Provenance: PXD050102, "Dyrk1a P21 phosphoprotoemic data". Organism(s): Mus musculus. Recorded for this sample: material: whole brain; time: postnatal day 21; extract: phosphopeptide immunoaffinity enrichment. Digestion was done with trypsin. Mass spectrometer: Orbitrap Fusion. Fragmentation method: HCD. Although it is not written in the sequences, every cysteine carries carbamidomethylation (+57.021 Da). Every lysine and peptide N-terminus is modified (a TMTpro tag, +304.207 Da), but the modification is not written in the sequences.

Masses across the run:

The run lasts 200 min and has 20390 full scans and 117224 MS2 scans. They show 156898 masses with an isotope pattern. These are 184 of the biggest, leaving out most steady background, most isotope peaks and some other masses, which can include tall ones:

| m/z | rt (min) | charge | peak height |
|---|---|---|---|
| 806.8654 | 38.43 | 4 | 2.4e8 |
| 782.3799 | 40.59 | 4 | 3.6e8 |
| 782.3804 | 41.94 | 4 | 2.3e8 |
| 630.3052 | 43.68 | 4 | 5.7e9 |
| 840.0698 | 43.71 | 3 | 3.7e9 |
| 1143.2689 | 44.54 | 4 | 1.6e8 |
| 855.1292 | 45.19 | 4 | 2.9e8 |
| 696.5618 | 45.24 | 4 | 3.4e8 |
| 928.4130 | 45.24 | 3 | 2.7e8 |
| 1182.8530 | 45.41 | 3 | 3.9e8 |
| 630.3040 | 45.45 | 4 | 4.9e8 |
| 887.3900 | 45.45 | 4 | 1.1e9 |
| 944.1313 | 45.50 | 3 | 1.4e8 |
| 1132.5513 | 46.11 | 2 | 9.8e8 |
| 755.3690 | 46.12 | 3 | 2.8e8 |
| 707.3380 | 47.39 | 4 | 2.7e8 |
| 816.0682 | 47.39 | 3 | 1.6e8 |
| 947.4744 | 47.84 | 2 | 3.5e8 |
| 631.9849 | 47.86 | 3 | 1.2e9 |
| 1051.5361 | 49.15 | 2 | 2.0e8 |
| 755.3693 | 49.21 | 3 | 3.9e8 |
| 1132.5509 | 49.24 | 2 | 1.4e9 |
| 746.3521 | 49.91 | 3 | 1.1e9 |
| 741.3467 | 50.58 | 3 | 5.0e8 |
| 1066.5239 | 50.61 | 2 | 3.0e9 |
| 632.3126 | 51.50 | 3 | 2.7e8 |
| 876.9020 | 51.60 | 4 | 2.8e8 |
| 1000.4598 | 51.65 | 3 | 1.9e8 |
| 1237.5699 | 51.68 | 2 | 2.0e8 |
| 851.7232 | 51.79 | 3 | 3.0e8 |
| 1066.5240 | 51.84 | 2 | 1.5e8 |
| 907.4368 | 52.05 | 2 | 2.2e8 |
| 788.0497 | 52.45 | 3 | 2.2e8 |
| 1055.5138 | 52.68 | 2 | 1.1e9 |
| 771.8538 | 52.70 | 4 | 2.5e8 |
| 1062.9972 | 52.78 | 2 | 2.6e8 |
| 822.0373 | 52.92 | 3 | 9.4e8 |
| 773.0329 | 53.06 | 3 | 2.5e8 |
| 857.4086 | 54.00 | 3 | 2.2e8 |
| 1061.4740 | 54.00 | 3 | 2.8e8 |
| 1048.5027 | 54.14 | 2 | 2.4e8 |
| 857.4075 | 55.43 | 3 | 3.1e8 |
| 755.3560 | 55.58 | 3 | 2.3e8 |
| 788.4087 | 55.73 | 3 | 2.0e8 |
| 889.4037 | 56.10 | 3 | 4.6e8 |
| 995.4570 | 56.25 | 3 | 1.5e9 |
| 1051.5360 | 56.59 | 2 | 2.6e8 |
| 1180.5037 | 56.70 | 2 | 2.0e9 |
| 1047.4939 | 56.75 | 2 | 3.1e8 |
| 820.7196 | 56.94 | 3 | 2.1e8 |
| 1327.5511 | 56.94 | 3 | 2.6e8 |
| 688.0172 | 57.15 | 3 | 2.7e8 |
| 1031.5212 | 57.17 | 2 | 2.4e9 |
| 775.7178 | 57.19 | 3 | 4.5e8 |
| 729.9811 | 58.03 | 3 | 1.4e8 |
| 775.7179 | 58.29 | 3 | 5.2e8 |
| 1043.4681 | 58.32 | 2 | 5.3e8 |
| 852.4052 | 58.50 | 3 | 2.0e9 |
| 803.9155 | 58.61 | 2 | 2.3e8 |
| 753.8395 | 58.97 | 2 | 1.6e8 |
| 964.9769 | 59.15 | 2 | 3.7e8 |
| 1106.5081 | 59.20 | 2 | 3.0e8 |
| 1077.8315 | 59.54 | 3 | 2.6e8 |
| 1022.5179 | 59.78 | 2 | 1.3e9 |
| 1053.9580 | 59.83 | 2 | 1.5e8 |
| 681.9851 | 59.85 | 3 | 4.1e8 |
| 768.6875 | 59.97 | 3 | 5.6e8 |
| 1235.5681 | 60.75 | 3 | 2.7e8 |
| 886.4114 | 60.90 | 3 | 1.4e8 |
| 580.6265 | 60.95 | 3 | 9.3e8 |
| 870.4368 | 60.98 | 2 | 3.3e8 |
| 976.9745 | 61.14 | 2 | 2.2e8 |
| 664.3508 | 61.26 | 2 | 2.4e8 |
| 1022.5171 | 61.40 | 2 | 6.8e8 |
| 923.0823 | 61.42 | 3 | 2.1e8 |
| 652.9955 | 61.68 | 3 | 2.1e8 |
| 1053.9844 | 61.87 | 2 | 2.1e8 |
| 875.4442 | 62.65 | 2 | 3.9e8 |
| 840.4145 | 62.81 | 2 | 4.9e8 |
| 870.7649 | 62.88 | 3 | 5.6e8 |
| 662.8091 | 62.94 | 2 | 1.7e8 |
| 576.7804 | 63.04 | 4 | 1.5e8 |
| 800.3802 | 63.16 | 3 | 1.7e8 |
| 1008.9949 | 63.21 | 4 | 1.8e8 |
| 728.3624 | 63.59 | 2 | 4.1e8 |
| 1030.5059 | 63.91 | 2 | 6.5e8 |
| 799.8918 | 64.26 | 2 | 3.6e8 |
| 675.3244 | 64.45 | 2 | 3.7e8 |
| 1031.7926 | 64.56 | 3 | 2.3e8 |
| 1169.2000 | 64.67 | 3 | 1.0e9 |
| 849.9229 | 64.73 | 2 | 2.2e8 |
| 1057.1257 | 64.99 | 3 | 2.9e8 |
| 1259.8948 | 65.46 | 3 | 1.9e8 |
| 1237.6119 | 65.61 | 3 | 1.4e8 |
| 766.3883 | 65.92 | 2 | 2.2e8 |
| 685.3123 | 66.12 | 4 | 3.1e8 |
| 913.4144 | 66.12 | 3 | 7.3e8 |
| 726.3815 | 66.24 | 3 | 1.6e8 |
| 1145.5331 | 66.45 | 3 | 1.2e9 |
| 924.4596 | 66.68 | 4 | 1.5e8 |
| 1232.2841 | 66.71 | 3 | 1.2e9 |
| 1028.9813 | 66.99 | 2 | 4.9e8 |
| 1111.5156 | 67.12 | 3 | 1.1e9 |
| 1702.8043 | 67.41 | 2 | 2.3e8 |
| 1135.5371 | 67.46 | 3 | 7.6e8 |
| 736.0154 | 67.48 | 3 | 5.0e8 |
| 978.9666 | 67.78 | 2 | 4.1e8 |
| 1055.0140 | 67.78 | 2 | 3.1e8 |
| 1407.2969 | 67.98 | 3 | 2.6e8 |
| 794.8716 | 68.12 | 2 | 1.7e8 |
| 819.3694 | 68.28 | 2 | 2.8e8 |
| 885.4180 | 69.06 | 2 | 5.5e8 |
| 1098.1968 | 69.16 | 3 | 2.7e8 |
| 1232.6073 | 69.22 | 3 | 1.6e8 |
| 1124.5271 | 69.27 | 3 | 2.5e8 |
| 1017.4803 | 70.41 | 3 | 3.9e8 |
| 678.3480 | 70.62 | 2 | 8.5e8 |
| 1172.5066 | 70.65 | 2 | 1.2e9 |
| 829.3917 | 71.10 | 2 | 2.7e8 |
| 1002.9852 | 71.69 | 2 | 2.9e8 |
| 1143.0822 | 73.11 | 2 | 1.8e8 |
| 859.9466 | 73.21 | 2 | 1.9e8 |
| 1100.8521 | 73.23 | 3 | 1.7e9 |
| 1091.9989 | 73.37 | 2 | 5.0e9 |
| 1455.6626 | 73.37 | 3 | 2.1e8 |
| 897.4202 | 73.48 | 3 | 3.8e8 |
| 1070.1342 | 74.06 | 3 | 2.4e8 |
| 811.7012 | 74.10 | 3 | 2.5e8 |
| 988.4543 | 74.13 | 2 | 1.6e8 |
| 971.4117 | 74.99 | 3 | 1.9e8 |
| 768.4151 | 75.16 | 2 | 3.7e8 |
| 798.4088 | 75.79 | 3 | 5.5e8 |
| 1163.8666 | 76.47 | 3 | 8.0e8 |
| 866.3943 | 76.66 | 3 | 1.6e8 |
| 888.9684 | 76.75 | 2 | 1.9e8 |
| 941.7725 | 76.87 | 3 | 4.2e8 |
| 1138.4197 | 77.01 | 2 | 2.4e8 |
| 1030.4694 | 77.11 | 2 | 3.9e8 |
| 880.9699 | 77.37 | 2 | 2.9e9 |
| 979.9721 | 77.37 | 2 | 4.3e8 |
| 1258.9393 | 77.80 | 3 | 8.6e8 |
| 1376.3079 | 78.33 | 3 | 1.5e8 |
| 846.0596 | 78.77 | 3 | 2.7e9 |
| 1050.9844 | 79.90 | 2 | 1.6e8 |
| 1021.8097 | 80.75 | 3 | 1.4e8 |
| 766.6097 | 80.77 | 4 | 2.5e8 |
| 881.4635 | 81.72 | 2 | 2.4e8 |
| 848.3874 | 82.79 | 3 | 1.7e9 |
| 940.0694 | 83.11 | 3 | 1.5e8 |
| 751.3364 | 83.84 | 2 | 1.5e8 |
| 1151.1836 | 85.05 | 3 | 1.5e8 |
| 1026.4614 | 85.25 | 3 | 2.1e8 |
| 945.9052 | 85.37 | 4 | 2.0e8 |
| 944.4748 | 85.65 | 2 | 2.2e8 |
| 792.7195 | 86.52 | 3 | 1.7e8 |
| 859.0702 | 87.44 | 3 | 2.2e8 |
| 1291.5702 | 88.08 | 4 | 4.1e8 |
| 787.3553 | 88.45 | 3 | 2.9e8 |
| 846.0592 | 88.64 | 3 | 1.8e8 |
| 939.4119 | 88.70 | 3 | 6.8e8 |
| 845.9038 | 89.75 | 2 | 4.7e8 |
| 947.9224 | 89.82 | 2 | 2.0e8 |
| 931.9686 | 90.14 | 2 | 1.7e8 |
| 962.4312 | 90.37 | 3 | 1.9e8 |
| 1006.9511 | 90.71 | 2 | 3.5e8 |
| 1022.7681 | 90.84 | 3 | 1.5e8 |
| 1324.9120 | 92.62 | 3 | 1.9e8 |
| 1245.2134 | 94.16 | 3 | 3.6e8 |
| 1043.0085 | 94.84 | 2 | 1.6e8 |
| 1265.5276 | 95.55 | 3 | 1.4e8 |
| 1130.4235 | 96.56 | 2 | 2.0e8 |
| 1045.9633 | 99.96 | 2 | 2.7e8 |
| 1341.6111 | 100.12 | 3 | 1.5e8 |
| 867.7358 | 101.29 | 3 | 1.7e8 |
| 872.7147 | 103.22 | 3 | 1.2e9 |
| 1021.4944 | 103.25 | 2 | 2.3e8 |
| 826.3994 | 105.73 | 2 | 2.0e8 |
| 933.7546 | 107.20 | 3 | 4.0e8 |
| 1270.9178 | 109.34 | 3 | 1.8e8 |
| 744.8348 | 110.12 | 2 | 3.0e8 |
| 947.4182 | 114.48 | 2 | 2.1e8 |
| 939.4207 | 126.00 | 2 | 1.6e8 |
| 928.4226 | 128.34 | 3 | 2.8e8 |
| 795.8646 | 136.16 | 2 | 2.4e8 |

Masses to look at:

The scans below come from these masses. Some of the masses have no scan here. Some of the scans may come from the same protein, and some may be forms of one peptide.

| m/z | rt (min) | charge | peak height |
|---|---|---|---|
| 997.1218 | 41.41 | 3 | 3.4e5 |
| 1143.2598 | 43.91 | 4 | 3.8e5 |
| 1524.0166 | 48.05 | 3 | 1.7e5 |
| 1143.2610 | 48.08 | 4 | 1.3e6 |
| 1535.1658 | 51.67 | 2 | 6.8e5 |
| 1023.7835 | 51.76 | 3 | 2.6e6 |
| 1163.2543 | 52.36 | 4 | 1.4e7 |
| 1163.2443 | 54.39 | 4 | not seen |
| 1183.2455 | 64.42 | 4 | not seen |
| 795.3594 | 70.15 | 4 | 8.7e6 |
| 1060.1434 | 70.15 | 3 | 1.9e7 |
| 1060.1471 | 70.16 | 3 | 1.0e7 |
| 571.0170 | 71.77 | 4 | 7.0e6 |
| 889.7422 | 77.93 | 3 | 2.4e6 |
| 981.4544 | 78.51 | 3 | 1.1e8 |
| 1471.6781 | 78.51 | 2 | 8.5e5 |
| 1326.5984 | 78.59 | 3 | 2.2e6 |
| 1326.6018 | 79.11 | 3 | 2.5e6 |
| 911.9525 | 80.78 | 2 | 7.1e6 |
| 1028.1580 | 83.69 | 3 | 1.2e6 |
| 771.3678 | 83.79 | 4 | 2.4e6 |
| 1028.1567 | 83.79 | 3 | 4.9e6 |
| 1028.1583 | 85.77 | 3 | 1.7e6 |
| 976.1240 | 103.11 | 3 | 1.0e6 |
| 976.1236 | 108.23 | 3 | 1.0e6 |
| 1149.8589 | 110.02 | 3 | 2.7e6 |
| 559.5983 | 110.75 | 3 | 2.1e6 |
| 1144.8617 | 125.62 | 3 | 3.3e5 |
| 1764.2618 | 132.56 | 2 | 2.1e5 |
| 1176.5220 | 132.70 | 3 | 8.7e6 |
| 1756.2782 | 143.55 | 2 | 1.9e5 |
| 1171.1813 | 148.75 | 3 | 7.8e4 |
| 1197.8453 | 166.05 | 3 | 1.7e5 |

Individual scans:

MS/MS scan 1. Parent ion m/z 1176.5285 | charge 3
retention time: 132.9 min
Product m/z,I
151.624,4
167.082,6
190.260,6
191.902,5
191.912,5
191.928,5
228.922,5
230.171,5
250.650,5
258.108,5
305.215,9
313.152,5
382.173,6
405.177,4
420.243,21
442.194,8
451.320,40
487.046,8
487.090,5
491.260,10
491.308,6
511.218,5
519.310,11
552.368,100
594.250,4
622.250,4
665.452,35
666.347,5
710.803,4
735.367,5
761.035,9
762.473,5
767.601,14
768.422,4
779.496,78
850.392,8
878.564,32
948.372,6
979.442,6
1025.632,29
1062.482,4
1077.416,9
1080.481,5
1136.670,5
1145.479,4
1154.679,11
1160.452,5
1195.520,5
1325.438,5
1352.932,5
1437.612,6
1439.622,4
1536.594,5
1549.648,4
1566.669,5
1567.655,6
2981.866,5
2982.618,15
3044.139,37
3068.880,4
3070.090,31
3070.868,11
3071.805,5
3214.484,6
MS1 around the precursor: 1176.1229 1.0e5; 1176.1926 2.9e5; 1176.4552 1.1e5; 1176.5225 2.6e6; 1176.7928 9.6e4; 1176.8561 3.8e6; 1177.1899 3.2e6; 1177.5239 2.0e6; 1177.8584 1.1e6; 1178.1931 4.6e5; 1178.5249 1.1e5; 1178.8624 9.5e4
Likeliest peptide: DVM(ox)S(ph)DETNNEETES(ph)PSQEFVNITK
P(correct): 0.75
Next best: DVM(ox)S(ph)DETNNEETESPS(ph)QEFVNITK [0.10]
Protein: Microtubule-associated protein 1B (Map1b, P14873)
Interpreted peaks under the best match:
QE internal 258.108
cleaved tag 305.215
PSQ internal 313.152
QEF internal 405.177
b1 420.243
PSQE internal 442.194
y1 451.320
b2 519.310
y2 552.368
y3 665.452
b3 666.347
b4-98 735.367
y4-17 762.473
y11-98^2 768.422
y4 779.496
b5-98 850.392
y5 878.564
b5 948.372
b6-98 979.442
y6 1025.632
b6 1077.416
b7-98 1080.481
y7-18 1136.670
y7 1154.679
b7-18 1160.452
b10-98 1437.612
b11-98 1566.669

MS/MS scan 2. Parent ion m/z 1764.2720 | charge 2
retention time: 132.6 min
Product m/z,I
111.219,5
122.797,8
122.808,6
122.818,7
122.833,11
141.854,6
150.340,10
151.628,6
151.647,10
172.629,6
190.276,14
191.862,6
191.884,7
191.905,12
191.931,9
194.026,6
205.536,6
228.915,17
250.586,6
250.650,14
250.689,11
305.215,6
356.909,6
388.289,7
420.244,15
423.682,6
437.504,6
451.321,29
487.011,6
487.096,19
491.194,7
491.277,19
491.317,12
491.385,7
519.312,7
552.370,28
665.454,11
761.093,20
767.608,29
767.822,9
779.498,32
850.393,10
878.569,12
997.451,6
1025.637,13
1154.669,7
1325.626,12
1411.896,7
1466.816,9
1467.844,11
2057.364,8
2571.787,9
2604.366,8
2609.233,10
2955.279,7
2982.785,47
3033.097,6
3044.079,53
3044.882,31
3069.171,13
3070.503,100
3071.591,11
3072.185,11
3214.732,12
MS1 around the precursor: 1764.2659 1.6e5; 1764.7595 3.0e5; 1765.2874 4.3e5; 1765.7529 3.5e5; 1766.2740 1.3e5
Likeliest peptide: DVM(ox)SDET(ph)NNEETES(ph)PSQEFVNITK
P(correct): 0.55
Next best: DVM(ox)SDETNNEET(ph)ES(ph)PSQEFVNITK [0.15]; DVM(ox)SDET(ph)NNEET(ph)ESPSQEFVNITK [0.10]
Protein: Microtubule-associated protein 1B (Map1b, P14873), if the peptide is right
Interpreted peaks under the best match:
cleaved tag 305.215
b1 420.244
y1 451.321
a2 491.317
b2 519.312
y2 552.370
y3 665.454
y4 779.498
b5-18 850.393
y5 878.569
b6 997.451
y6 1025.637
y7 1154.669
y10 1466.816

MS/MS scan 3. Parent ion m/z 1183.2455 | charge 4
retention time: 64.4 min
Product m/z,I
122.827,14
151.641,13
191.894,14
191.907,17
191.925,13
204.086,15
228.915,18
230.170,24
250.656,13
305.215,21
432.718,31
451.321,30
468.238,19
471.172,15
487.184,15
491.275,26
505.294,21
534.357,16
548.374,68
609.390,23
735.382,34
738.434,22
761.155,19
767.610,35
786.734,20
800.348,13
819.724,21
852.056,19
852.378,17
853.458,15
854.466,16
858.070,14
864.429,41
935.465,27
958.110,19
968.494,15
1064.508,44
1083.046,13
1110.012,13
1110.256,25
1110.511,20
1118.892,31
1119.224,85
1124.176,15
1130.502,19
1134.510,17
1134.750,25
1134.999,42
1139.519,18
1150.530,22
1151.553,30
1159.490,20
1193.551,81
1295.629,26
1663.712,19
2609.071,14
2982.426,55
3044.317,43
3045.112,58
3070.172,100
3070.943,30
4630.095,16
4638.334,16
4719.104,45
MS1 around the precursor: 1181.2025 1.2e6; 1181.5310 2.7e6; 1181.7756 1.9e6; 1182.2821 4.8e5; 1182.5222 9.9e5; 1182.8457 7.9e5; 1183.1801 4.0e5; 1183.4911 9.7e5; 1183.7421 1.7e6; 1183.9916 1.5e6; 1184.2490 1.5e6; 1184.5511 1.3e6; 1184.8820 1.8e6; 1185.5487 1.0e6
Likeliest peptide: AETEEAEEPEEDGEDNAS(ph)GS(ph)ASKHS(ph)PTEDDESAK
P(correct): 0.30
Next best: AETEEAEEPEEDGEDNAS(ph)GSAS(ph)KHS(ph)PTEDDESAK [0.25]; AETEEAEEPEEDGEDNASGS(ph)AS(ph)KHS(ph)PTEDDESAK [0.25]
Protein: Microtubule-associated protein 1B (Map1b, P14873)
Interpreted peaks under the best match:
cleaved tag 305.215
y1 451.321
PEED internal 471.172
b2 505.294
y3 609.390
b4 735.382
y4 738.434
y11^2 800.348
y5 853.458
b5 864.429
b6 935.465
y6 968.494
b7 1064.508
b8 1193.551
y9 1295.629
b12 1663.712

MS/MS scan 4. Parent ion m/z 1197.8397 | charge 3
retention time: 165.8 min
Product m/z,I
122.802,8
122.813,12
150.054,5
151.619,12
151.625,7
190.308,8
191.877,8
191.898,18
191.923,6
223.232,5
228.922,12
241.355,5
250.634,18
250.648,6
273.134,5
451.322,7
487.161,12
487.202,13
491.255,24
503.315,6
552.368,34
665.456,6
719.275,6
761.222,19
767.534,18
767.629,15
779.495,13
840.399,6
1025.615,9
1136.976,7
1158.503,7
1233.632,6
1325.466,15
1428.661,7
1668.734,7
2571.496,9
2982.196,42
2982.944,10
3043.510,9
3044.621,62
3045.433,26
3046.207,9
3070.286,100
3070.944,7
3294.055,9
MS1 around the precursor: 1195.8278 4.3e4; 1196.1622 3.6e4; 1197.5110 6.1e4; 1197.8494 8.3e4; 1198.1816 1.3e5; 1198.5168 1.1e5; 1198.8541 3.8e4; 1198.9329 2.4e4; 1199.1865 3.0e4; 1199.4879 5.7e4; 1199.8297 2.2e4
Likeliest peptide: DVMS(ph)DETNNEETES(ph)PS(ph)QEFVNITK
P(correct): 0.25
Next best: DVMS(ph)DET(ph)NNEETES(ph)PSQEFVNITK [0.20]; DVMS(ph)DETNNEET(ph)ES(ph)PSQEFVNITK [0.15]; DVMSDET(ph)NNEETES(ph)PS(ph)QEFVNITK [0.05]
Protein: Microtubule-associated protein 1B (Map1b, P14873), if the peptide is right
Interpreted peaks under the best match:
y1 451.322
y2 552.368
y3 665.456
y4 779.495
y16^2 1158.503

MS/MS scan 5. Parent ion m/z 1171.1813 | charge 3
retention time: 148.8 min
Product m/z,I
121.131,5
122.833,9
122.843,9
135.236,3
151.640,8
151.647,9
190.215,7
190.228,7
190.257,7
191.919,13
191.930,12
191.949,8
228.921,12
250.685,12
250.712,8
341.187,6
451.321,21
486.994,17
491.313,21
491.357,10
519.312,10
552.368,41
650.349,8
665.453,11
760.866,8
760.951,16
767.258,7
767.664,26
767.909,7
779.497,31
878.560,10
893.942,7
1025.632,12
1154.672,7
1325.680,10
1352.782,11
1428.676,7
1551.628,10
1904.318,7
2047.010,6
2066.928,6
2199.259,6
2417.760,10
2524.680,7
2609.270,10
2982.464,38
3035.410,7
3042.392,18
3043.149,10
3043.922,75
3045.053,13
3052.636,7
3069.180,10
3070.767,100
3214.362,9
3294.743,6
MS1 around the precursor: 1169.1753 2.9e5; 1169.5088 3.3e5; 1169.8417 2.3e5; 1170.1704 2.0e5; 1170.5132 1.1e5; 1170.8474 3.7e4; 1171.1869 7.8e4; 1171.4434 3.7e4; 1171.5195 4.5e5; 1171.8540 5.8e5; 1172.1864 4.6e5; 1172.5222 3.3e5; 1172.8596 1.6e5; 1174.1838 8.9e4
Likeliest peptide: DVMS(ph)DETNNEETES(ph)PSQEFVNITK
P(correct): 0.40
Next best: DVMSDET(ph)NNEETES(ph)PSQEFVNITK [0.15]; DVMS(ph)DET(ph)NNEETESPSQEFVNITK [0.10]; DVMS(ph)DETNNEETESPS(ph)QEFVNITK [0.05]
Protein: Microtubule-associated protein 1B (Map1b, P14873), if the peptide is right
Interpreted peaks under the best match:
y1 451.321
a2 491.313
b2 519.312
y2 552.368
b3 650.349
y3 665.453
y4 779.497
y5 878.560
y6 1025.632
y7 1154.672

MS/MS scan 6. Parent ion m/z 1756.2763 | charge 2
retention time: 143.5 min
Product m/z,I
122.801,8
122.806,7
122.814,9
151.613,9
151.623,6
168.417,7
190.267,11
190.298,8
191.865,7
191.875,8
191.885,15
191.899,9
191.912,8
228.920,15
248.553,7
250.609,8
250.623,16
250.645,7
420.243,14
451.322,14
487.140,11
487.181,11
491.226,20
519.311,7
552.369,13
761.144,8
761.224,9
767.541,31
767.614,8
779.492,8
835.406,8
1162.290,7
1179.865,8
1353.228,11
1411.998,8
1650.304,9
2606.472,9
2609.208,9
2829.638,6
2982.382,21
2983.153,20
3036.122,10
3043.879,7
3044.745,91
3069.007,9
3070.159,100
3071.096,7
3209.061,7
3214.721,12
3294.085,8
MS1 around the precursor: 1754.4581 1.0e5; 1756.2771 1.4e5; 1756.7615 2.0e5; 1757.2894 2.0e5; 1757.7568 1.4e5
Likeliest peptide: DVMS(ph)DETNNEETES(ph)PSQEFVNITK
P(correct): 0.20
Next best: DVMS(ph)DETNNEETESPS(ph)QEFVNITK [0.10]; DVMSDET(ph)NNEETES(ph)PSQEFVNITK [0.05]; DVMSDETNNEETES(ph)PS(ph)QEFVNITK [0.05]
Protein: Microtubule-associated protein 1B (Map1b, P14873), if the peptide is right
Interpreted peaks under the best match:
b1 420.243
y1 451.322
b2 519.311
y2 552.369
y4 779.492

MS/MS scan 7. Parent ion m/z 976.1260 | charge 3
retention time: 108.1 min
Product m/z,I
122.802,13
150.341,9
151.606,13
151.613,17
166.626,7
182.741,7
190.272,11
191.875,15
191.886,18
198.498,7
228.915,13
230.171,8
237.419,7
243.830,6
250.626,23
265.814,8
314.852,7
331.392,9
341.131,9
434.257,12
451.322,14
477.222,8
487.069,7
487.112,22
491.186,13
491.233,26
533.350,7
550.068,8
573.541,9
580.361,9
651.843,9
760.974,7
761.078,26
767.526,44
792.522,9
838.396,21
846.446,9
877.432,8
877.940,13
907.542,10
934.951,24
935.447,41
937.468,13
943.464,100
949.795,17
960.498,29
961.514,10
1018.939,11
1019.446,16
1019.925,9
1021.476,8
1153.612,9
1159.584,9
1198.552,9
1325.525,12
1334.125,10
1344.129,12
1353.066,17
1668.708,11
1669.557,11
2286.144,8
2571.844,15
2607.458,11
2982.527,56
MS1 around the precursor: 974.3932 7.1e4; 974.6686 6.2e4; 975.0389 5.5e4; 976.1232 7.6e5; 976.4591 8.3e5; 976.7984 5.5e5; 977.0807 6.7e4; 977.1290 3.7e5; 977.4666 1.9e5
Likeliest peptide: ES(ph)VVSGDDRAEEDMDDVLEK
P(correct): 0.50
Next best: ESVVS(ph)GDDRAEEDMDDVLEK [0.45]
Protein: Microtubule-associated protein 1B (Map1b, P14873)
Interpreted peaks under the best match:
b1 434.257
y1 451.322
y2 580.361
b10-98^2 651.843
y4 792.522
b13-98^2 838.396
y12^2 877.432
y12^2+i 877.940
y5 907.542
y13^2 934.951
y13^2+i 935.447
b6 943.464
b7-98 960.498
b16-98^2 1018.939
b16-98^2+i 1019.446
y7 1153.612

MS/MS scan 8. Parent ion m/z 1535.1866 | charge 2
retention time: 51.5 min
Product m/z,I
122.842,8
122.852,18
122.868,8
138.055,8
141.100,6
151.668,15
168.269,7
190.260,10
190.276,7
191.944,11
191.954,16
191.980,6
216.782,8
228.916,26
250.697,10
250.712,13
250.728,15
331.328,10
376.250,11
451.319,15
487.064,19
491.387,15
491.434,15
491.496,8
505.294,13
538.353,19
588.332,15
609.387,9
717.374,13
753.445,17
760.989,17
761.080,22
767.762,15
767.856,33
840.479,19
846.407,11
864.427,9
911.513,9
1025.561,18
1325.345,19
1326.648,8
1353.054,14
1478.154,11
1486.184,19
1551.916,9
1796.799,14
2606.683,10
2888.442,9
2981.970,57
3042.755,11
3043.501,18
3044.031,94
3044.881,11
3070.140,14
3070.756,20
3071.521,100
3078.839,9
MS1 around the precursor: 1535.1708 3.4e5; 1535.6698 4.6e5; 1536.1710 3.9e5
Likeliest peptide: AET(ph)EEAEEPEEDGEDNASGSASK
P(correct): 0.90
Protein: Microtubule-associated protein 1B (Map1b, P14873)
Interpreted peaks:
b1 376.250
y1 451.319
b2 505.294
y2 538.353
b3-98 588.332
y3 609.387
b4-98 717.374
y5 753.445
y6 840.479
b5-98 846.407
y7 911.513
y8 1025.561
y11 1326.648
precursor-98^2 1486.184
y15 1796.799

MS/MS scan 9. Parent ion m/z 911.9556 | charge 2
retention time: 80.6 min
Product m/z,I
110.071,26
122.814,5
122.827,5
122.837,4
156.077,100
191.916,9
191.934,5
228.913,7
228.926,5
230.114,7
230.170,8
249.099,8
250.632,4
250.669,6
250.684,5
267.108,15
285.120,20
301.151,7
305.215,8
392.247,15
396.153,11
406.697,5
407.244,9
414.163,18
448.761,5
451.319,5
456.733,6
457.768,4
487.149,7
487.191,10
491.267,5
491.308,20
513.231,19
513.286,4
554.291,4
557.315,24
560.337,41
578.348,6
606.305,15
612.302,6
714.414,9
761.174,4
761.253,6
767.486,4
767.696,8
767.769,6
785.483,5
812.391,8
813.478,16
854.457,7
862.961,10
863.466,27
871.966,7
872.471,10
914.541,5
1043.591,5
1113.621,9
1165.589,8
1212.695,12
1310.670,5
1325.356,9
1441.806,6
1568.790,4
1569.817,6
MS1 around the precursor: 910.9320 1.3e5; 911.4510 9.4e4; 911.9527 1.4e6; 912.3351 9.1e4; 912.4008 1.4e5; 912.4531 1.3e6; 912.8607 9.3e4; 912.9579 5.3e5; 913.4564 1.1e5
Likeliest peptide: SVS(ph)PGVTQAVVEEH
P(correct): 0.99
Protein: Microtubule-associated protein 1B (Map1b, P14873)
Interpreted peaks:
immonium H 110.071
y1 156.077
TQ internal 230.114
y2-18 267.108
y2 285.120
TQA internal 301.151
cleaved tag 305.215
b1 392.247
y3-18 396.153
y3 414.163
y4 513.231
PGVTQA internal 554.291
b3-98 560.337
y5 612.302
b5-98 714.414
b5 812.391
b6-98 813.478
precursor-98^2 862.961
b9-98 1113.621
y11 1165.589
b10-98 1212.695
b10 1310.670

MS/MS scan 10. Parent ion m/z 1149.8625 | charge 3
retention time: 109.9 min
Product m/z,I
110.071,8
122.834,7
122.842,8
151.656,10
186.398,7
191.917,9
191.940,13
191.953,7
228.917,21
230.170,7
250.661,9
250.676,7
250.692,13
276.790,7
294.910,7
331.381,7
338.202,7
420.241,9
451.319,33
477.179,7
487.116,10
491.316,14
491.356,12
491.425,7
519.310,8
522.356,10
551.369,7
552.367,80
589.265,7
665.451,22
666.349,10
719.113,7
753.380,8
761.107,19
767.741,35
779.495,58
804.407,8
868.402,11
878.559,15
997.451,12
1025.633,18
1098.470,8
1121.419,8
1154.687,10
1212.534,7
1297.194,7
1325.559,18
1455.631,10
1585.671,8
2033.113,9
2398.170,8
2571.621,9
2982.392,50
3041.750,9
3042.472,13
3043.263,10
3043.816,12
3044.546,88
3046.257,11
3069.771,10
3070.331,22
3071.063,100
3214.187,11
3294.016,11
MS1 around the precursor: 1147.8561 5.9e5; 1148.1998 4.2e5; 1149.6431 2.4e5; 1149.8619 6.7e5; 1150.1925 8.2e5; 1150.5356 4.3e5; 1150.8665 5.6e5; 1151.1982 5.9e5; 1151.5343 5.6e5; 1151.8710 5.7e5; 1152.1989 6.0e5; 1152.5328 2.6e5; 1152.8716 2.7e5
Likeliest peptide: DVM(ox)SDETNNEETES(ph)PSQEFVNITK
P(correct): 0.75
Next best: DVM(ox)SDETNNEETESPS(ph)QEFVNITK [0.15]; DVM(ox)SDETNNEET(ph)ESPSQEFVNITK [0.10]
Protein: Microtubule-associated protein 1B (Map1b, P14873)
Interpreted peaks under the best match:
b1 420.241
y1 451.319
a2 491.316
b2 519.310
y2 552.367
PSQEF internal 589.265
y3 665.451
b3 666.349
b4 753.380
y4 779.495
b5-64 804.407
b5 868.402
y5 878.559
b6 997.451
y6 1025.633
y7 1154.687
b8 1212.534
b10 1455.631

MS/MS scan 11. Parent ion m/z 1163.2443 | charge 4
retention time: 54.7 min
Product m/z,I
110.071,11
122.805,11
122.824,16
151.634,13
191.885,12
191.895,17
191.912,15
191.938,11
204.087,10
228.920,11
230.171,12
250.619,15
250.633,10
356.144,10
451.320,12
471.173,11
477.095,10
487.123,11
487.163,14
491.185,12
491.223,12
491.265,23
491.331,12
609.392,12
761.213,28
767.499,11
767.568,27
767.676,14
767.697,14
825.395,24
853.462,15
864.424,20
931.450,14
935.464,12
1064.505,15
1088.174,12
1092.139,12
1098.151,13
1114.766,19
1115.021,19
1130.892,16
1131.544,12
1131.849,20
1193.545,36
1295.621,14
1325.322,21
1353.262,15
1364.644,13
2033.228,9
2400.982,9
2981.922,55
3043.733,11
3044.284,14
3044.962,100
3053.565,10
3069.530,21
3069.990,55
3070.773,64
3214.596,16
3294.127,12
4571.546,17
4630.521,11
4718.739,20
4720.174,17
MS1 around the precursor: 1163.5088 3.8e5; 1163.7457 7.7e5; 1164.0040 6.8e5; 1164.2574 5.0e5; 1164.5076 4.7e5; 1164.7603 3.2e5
Likeliest peptide: AETEEAEEPEEDGEDNASGSAS(ph)KHS(ph)PTEDDESAK
P(correct): 0.30
Next best: AETEEAEEPEEDGEDNAS(ph)GSASKHS(ph)PTEDDESAK [0.30]; AETEEAEEPEEDGEDNASGS(ph)ASKHS(ph)PTEDDESAK [0.30]
Protein: Microtubule-associated protein 1B (Map1b, P14873)
Interpreted peaks under the best match:
immonium H 110.071
y1 451.320
y3 609.392
y5 853.462
b5 864.424
b6 935.464
b7 1064.505
b8 1193.545
y9 1295.621
y10-98 1364.644

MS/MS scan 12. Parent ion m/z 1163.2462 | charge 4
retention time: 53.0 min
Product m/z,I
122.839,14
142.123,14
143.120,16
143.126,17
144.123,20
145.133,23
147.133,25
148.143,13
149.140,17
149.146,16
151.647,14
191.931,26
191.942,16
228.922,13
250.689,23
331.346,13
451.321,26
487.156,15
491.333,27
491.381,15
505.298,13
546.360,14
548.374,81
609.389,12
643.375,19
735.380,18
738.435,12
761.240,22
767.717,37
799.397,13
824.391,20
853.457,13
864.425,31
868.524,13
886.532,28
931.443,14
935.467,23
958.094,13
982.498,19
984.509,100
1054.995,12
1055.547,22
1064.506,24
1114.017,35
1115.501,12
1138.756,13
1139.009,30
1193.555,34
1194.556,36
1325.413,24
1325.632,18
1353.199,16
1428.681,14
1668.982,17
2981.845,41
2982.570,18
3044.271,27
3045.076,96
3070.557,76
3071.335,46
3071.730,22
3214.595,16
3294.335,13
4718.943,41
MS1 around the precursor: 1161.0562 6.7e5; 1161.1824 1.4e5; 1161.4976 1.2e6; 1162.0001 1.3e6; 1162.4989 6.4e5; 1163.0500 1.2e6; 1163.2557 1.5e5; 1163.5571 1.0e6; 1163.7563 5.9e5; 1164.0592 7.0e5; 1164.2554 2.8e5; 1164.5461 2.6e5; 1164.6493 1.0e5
Likeliest peptide: AETEEAEEPEEDGEDNASGSASKHS(ph)PT(ph)EDDESAK
P(correct): 0.20
Next best: AETEEAEEPEEDGEDNASGSAS(ph)KHS(ph)PTEDDESAK [0.15]; AETEEAEEPEEDGEDNAS(ph)GSASKHS(ph)PTEDDESAK [0.15]; AETEEAEEPEEDGEDNASGS(ph)ASKHS(ph)PTEDDESAK [0.15]
Protein: Microtubule-associated protein 1B (Map1b, P14873), if the peptide is right
Interpreted peaks under the best match:
y1 451.321
b2 505.298
y3 609.389
b4 735.380
y4 738.435
y5 853.457
b5 864.425
b6 935.467
b7 1064.506
precursor-98^4 1138.756
precursor-98^4+i 1139.009
b8 1193.555
b8+i 1194.556

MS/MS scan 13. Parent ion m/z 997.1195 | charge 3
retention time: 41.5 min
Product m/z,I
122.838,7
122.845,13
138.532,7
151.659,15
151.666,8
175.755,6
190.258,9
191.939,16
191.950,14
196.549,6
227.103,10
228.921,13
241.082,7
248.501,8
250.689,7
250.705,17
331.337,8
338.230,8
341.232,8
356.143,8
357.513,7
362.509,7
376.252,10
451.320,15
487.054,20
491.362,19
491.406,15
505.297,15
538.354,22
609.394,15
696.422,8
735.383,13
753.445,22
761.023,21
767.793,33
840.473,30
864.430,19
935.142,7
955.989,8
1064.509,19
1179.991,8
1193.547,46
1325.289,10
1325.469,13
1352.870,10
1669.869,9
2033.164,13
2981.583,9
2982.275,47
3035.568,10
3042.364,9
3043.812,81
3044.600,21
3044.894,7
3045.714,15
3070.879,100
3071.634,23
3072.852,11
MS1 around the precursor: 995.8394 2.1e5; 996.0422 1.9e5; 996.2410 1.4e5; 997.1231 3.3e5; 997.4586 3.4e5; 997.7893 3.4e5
Compared with scan 8, this peptide measures about 80.02 Da lighter. The peaks in common include scan 8's b1, b2, y1, y2, y3, y5 and y6.
Likeliest peptide: AETEEAEEPEEDGEDNASGSASK
P(correct): 0.99
Protein: Microtubule-associated protein 1B (Map1b, P14873)
Interpreted peaks:
EEP internal 356.143
b1 376.252
y1 451.320
b2 505.297
y2 538.354
y3 609.394
y4 696.422
b4 735.383
y5 753.445
y6 840.473
b5 864.430
b7 1064.509
b8 1193.547

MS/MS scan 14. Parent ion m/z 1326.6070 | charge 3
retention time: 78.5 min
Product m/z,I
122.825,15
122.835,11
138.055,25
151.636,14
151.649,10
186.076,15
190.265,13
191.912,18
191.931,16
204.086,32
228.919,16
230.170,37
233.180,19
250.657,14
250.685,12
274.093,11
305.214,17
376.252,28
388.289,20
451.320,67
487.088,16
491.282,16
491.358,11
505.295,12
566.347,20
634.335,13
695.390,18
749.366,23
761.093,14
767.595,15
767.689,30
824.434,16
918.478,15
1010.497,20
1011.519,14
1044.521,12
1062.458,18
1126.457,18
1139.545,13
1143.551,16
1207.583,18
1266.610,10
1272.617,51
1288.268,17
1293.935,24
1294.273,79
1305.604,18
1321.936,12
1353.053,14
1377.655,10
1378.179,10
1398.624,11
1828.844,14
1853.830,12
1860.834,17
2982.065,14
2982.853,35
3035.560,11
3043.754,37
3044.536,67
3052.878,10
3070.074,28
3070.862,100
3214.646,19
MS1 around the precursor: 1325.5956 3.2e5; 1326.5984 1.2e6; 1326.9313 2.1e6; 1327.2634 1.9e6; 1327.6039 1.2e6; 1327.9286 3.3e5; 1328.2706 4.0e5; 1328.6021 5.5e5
Likeliest peptide: AEEDM(ox)DDVLEKGEAEQS(ph)EEEGEEEDK
P(correct): 0.90
Protein: Microtubule-associated protein 1B (Map1b, P14873)
Interpreted peaks:
cleaved tag 305.214
b1 376.252
y1 451.320
b2 505.295
y2 566.347
b3 634.335
y3 695.390
b4 749.366
y4 824.434
y6 1010.497
b7-64 1062.458
b7 1126.457
y7 1139.545
b15^2 1143.551
b16^2 1207.583
precursor-98^3 1293.935
precursor-98^3+i 1294.273

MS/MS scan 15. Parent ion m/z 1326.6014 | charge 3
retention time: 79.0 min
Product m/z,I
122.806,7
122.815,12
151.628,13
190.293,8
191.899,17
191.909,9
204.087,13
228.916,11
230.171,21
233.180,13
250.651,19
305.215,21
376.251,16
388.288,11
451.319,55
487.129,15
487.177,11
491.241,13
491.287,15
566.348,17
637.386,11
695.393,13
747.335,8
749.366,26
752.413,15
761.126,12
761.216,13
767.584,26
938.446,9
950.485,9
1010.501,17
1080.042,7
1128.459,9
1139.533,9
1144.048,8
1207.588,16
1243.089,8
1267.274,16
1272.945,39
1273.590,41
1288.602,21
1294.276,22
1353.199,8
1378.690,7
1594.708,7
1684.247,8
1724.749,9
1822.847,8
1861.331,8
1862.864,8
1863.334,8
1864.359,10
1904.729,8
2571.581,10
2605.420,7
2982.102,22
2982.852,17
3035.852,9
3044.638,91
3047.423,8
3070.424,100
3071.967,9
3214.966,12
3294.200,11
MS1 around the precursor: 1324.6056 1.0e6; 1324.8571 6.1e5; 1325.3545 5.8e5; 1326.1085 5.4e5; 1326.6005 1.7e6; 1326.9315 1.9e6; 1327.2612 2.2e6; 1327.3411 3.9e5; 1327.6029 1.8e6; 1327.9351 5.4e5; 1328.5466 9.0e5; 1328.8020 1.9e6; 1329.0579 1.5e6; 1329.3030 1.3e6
Same precursor as scan 14. Shared peaks include scan 14's b1, b4, b16^2, y1, y2, y3, y6 and y7.
Likeliest peptide: AEEDM(ox)DDVLEKGEAEQS(ph)EEEGEEEDK
P(correct): 0.90
Protein: Microtubule-associated protein 1B (Map1b, P14873)
Interpreted peaks:
cleaved tag 305.215
b1 376.251
y1 451.319
y2 566.348
y3 695.393
b4 749.366
b11^2 950.485
y6 1010.501
y7 1139.533
b16^2 1207.588
y11-98 1594.708

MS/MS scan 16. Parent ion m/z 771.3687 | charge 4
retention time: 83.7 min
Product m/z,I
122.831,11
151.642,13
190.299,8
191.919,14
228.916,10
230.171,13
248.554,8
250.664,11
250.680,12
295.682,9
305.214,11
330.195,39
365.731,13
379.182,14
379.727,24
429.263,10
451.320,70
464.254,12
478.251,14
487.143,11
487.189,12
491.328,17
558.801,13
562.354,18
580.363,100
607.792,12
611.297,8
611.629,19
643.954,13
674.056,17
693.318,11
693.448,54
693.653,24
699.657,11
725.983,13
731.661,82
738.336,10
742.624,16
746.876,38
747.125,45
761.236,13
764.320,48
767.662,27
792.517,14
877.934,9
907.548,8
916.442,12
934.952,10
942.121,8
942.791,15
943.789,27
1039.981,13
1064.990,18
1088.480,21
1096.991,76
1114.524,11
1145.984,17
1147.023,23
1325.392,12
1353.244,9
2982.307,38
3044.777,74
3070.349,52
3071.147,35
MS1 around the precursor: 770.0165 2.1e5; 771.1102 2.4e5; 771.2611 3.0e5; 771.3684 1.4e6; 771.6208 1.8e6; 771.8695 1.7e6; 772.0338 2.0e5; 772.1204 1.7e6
Likeliest peptide: RES(ph)VVSGDDRAEEDMDDVLEK
P(correct): 0.99
Protein: Microtubule-associated protein 1B (Map1b, P14873)
Interpreted peaks:
b2^2 295.682
cleaved tag 305.214
b3-98^2 330.195
b3^2 379.182
b4-98^2 379.727
b5-98^2 429.263
y1 451.320
b5^2 478.251
b8-98^2 558.801
y2-18 562.354
y2 580.363
b8^2 607.792
b14^3 643.954
y3 693.448
b16^3 725.983
precursor-98^4 746.876
precursor-98^4+i 747.125
b17^3 764.320
y4 792.517
y5 907.548
b14-98^2 916.442
y13^2 934.952
b17-98^2 1096.991
b17^2 1145.984

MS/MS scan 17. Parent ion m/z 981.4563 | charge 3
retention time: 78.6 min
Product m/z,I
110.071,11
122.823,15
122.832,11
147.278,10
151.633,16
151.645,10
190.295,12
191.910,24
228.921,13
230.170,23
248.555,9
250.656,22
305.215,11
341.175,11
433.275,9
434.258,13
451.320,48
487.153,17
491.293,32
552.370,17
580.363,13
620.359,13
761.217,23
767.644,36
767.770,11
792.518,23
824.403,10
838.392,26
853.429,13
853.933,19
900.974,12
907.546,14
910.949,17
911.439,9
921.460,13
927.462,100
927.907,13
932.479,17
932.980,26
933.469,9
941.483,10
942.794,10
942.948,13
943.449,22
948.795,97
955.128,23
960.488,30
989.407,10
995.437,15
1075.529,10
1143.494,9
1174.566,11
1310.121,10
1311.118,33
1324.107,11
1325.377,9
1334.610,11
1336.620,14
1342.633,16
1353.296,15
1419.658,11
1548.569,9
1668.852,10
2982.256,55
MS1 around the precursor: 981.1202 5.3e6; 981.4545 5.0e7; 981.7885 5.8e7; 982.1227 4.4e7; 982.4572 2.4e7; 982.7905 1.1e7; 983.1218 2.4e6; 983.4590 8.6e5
Compared with scan 16, the neutral mass is about 140.10 Da lighter. Recurring here: that scan's y1, y2, y4 and y5.
Likeliest peptide: ESVVS(ph)GDDRAEEDM(ox)DDVLEK
P(correct): 0.95
Protein: Microtubule-associated protein 1B (Map1b, P14873)
Interpreted peaks:
cleaved tag 305.215
b1 434.258
y1 451.320
y2 580.363
b3 620.359
y4 792.518
b13-98^2 838.392
y5 907.546
y13-64^2 910.949
y13^2 942.948
b6 943.449
precursor-98^3 948.795
b8-98 1075.529

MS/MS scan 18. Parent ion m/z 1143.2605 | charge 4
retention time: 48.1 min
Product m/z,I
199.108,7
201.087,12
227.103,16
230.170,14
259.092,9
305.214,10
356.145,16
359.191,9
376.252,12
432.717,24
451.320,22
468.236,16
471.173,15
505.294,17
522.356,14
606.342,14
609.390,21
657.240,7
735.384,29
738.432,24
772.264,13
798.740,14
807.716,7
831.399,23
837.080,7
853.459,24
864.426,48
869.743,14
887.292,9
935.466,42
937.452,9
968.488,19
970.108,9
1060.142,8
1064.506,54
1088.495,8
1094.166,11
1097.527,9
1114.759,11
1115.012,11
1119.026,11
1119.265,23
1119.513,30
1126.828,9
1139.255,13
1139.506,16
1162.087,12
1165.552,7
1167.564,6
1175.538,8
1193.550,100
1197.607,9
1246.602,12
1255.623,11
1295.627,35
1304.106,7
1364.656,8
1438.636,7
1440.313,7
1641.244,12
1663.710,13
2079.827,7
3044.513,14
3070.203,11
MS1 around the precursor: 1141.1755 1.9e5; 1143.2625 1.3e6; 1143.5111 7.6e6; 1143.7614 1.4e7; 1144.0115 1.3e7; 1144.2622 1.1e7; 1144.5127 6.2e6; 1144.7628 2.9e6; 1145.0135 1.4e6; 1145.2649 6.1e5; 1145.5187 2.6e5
Relative to scan 8, the neutral mass is about 1500.65 Da heavier. Recurring here: scan 8's b1, b2 and y1.
Likeliest peptide: AETEEAEEPEEDGEDNASGSASKHS(ph)PTEDDESAK
P(correct): 0.90
Protein: Microtubule-associated protein 1B (Map1b, P14873)
Interpreted peaks:
PT internal 199.108
EA internal 201.087
EP internal 227.103
EE internal 259.092
cleaved tag 305.214
EEP internal 356.145
b1 376.252
y1 451.320
PEED internal 471.173
b2 505.294
y2 522.356
b3 606.342
y3 609.390
PEEDGE internal 657.240
b4 735.384
y4 738.432
y17^3 807.716
y18^3 831.399
y5 853.459
b5 864.426
b6 935.466
y6 968.488
b7 1064.506
y7 1097.527
y17-98^2 1162.087
a8 1165.552
y16^2 1167.564
b8-18 1175.538
b8 1193.550
y18-98^2 1197.607
y18^2 1246.602
y9 1295.627
y10-98 1364.656
b12 1663.710

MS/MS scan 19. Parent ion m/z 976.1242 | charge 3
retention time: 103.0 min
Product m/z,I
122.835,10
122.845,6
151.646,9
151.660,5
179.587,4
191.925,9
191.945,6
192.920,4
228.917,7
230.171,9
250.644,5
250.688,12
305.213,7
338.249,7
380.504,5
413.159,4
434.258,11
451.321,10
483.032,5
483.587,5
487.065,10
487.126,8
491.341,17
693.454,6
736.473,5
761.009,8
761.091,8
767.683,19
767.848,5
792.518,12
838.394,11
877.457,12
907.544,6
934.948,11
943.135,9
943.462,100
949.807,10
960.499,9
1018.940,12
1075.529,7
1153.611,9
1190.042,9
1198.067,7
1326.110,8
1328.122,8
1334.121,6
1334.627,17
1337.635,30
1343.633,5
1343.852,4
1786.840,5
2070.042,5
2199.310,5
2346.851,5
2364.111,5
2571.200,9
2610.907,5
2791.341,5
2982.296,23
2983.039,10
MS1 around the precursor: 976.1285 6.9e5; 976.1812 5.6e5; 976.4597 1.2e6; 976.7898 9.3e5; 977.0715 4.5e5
Likeliest peptide: ES(ph)VVSGDDRAEEDMDDVLEK
P(correct): 0.45
Next best: ESVVS(ph)GDDRAEEDMDDVLEK [0.45]
Protein: Microtubule-associated protein 1B (Map1b, P14873)
Interpreted peaks under the best match:
cleaved tag 305.213
b1 434.258
y1 451.321
y3 693.454
y4 792.518
b13-98^2 838.394
y5 907.544
y13^2 934.948
b7-98 960.499
b16-98^2 1018.940
b8-98 1075.529
y7 1153.611
y19-98^2 1198.067

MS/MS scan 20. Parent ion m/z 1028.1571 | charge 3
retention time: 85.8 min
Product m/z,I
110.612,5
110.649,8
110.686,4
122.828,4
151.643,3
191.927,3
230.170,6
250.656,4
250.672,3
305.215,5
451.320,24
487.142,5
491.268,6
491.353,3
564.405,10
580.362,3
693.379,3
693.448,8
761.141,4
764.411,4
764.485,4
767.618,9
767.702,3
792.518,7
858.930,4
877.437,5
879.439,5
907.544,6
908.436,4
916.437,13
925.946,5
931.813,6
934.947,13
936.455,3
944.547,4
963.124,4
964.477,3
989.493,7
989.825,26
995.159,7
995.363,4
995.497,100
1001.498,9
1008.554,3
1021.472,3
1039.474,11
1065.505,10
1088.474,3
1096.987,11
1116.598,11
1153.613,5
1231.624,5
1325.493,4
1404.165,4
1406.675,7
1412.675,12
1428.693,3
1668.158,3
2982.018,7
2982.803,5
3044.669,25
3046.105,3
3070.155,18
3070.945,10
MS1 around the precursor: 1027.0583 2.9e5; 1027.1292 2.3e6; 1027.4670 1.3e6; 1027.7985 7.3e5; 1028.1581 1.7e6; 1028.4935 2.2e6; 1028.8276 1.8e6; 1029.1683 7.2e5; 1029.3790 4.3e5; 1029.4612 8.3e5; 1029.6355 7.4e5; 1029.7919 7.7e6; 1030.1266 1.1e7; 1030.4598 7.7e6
Same neutral mass as scan 16, in a different charge state, but 2 min later. Shared peaks include scan 16's y1, y2, y3, y4, y5 and y13^2.
Likeliest peptide: RES(ph)VVSGDDRAEEDMDDVLEK
P(correct): 0.50
Next best: RESVVS(ph)GDDRAEEDMDDVLEK [0.45]
Protein: Microtubule-associated protein 1B (Map1b, P14873)
Interpreted peaks under the best match:
cleaved tag 305.215
y1 451.320
y2 580.362
y3 693.448
y4 792.518
b13-98^2 858.930
y12^2 877.437
y5 907.544
b14-98^2 916.437
y13-18^2 925.946
y13^2 934.947
b6-98 944.547
precursor-98^3 995.497
b16-98^2 1039.474
b16^2 1088.474
b17-98^2 1096.987
b8-98 1116.598
y7 1153.613
b9-98 1231.624

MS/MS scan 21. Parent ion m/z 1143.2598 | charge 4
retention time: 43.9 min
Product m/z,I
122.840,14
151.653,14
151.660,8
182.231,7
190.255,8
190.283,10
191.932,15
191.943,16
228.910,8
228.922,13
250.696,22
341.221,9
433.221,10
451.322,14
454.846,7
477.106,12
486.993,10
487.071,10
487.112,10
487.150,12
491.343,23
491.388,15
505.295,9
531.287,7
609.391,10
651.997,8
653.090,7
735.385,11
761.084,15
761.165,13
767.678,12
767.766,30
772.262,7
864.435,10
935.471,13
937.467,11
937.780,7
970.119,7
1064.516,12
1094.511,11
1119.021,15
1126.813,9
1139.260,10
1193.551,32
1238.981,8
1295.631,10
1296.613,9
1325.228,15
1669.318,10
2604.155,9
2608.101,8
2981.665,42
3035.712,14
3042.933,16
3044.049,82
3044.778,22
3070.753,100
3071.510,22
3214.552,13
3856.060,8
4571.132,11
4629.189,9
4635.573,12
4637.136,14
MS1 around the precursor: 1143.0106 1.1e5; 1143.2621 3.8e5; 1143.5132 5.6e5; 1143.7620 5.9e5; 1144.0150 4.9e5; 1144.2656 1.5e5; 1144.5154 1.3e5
Same precursor as scan 18, but 4 min earlier. Shared peaks include that scan's b4, b5, b6, b7, b8, y1, y3 and y9.
Likeliest peptide: AETEEAEEPEEDGEDNASGSASKHS(ph)PTEDDESAK
P(correct): 0.65
Next best: AETEEAEEPEEDGEDNAS(ph)GSASKHSPTEDDESAK [0.10]; AETEEAEEPEEDGEDNASGSAS(ph)KHSPTEDDESAK [0.10]; AETEEAEEPEEDGEDNASGS(ph)ASKHSPTEDDESAK [0.10]
Protein: Microtubule-associated protein 1B (Map1b, P14873)
Interpreted peaks under the best match:
y1 451.322
b2 505.295
y3 609.391
b4 735.385
b5 864.435
b6 935.471
b7 1064.516
b8 1193.551
y9 1295.631

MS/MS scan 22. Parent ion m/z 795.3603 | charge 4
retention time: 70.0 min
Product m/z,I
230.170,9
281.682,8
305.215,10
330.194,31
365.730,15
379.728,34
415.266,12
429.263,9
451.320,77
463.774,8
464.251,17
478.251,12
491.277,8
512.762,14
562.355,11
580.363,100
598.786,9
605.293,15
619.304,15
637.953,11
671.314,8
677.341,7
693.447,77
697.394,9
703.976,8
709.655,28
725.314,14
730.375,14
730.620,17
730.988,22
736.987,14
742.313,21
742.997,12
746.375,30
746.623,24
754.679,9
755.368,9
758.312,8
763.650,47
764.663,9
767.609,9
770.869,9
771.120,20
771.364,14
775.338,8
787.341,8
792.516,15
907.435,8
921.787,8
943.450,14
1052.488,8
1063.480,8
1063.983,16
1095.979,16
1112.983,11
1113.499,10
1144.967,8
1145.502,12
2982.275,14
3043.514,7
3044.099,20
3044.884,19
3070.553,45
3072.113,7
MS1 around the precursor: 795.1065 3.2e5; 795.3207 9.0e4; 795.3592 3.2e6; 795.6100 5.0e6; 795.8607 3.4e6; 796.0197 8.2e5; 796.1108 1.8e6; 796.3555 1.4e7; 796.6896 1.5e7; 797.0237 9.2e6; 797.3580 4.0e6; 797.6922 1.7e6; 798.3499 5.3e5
Relative to scan 16, this peptide measures about 95.97 Da heavier. Shared peaks include scan 16's b5^2, y1, y2, y3 and y4.
Likeliest peptide: RES(ph)VVS(ph)GDDRAEEDM(ox)DDVLEK
P(correct): 0.90
Protein: Microtubule-associated protein 1B (Map1b, P14873)
Interpreted peaks:
y2-18^2 281.682
cleaved tag 305.215
b3-98^2 330.194
b4-98^2 379.728
b5-98^2 429.263
y1 451.320
b5^2 478.251
b6-98^2 512.762
y2-18 562.355
y2 580.363
b8-98^2 598.786
y3 693.447
precursor-98^4 770.869
precursor-98^4+i 771.120
y4 792.516
y16-98^2 1063.480
y16-98^2+i 1063.983
b17-98^2 1144.967

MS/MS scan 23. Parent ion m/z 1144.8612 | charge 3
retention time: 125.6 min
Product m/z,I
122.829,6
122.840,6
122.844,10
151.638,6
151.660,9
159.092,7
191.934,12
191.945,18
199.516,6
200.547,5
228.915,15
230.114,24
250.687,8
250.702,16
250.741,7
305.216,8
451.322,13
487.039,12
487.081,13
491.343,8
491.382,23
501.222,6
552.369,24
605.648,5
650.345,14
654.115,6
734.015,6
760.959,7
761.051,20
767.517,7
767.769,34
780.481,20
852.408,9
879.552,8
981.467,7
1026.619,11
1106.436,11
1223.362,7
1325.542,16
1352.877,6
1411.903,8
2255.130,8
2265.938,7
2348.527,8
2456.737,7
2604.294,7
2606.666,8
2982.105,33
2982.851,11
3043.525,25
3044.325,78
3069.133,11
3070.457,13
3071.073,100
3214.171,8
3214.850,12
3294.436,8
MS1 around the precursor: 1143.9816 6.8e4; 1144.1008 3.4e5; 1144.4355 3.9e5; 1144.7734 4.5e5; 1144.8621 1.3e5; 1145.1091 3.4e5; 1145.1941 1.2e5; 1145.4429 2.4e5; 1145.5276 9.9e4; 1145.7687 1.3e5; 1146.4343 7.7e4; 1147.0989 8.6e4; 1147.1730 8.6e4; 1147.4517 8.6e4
Likeliest peptide: DVMSDET(ph)NNEETESPSQEFVN(deam)ITK
P(correct): 0.85
Protein: Microtubule-associated protein 1B (Map1b, P14873)
Interpreted peaks:
cleaved tag 305.216
y1 451.322
y2 552.369
b3 650.345
y4 780.481
b5 852.408
y5 879.552
y6 1026.619

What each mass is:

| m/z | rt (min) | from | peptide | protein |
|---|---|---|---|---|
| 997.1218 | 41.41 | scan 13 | AETEEAEEPEEDGEDNASGSASK | Map1b |
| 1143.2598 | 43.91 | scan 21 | AETEEAEEPEEDGEDNASGSASKHS(ph)PTEDDESAK (site uncertain) | Map1b |
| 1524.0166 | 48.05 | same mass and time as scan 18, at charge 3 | AETEEAEEPEEDGEDNASGSASKHS(ph)PTEDDESAK | Map1b |
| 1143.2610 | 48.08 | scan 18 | AETEEAEEPEEDGEDNASGSASKHS(ph)PTEDDESAK | Map1b |
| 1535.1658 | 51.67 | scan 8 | AET(ph)EEAEEPEEDGEDNASGSASK | Map1b |
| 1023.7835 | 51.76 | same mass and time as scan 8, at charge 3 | AET(ph)EEAEEPEEDGEDNASGSASK | Map1b |
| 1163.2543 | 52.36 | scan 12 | AETEEAEEPEEDGEDNASGSASKHS(ph)PT(ph)EDDESAK (only a guess) | Map1b, if the peptide is right |
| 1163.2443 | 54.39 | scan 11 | AETEEAEEPEEDGEDNASGSAS(ph)KHS(ph)PTEDDESAK (site uncertain) | Map1b |
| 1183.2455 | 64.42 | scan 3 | AETEEAEEPEEDGEDNAS(ph)GS(ph)ASKHS(ph)PTEDDESAK (site uncertain) | Map1b |
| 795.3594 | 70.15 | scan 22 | RES(ph)VVS(ph)GDDRAEEDM(ox)DDVLEK | Map1b |
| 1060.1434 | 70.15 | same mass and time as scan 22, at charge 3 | RES(ph)VVS(ph)GDDRAEEDM(ox)DDVLEK | Map1b |
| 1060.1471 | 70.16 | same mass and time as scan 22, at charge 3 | RES(ph)VVS(ph)GDDRAEEDM(ox)DDVLEK | Map1b |
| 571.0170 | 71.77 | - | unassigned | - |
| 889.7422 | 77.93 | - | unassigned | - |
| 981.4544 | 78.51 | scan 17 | ESVVS(ph)GDDRAEEDM(ox)DDVLEK | Map1b |
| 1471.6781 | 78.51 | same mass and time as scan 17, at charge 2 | ESVVS(ph)GDDRAEEDM(ox)DDVLEK | Map1b |
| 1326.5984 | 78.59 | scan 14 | AEEDM(ox)DDVLEKGEAEQS(ph)EEEGEEEDK | Map1b |
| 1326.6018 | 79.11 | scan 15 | AEEDM(ox)DDVLEKGEAEQS(ph)EEEGEEEDK | Map1b |
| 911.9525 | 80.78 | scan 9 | SVS(ph)PGVTQAVVEEH | Map1b |
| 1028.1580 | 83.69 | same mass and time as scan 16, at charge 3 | RES(ph)VVSGDDRAEEDMDDVLEK | Map1b |
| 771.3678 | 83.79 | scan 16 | RES(ph)VVSGDDRAEEDMDDVLEK | Map1b |
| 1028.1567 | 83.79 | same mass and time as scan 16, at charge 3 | RES(ph)VVSGDDRAEEDMDDVLEK | Map1b |
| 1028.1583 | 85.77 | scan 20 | RES(ph)VVSGDDRAEEDMDDVLEK (site uncertain) | Map1b |
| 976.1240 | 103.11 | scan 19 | ES(ph)VVSGDDRAEEDMDDVLEK (site uncertain) | Map1b |
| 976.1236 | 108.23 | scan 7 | ES(ph)VVSGDDRAEEDMDDVLEK (site uncertain) | Map1b |
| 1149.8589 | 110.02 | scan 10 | DVM(ox)SDETNNEETES(ph)PSQEFVNITK (site uncertain) | Map1b |
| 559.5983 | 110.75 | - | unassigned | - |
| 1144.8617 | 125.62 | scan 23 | DVMSDET(ph)NNEETESPSQEFVN(deam)ITK | Map1b |
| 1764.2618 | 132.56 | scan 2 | DVM(ox)SDET(ph)NNEETES(ph)PSQEFVNITK (uncertain) | Map1b, if the peptide is right |
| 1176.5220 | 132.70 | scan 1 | DVM(ox)S(ph)DETNNEETES(ph)PSQEFVNITK (site uncertain) | Map1b |
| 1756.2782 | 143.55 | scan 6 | DVMS(ph)DETNNEETES(ph)PSQEFVNITK (only a guess) | Map1b, if the peptide is right |
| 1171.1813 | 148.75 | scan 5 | DVMS(ph)DETNNEETES(ph)PSQEFVNITK (only a guess) | Map1b, if the peptide is right |
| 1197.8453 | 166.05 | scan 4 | DVMS(ph)DETNNEETES(ph)PS(ph)QEFVNITK (only a guess) | Map1b, if the peptide is right |

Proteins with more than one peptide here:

- Scans 1, 3, 7, 8, 9, 10, 11, 13, 14, 15, 16, 17, 18, 19, 20, 21, 22 and 23: 7 peptides of Microtubule-associated protein 1B (Map1b, P14873). These scans cover residues 943-976, 987-1022, 1138-1161 and 1291-1304 of its 2464 residues. Scans 2, 4, 5, 6 and 12 may belong here too.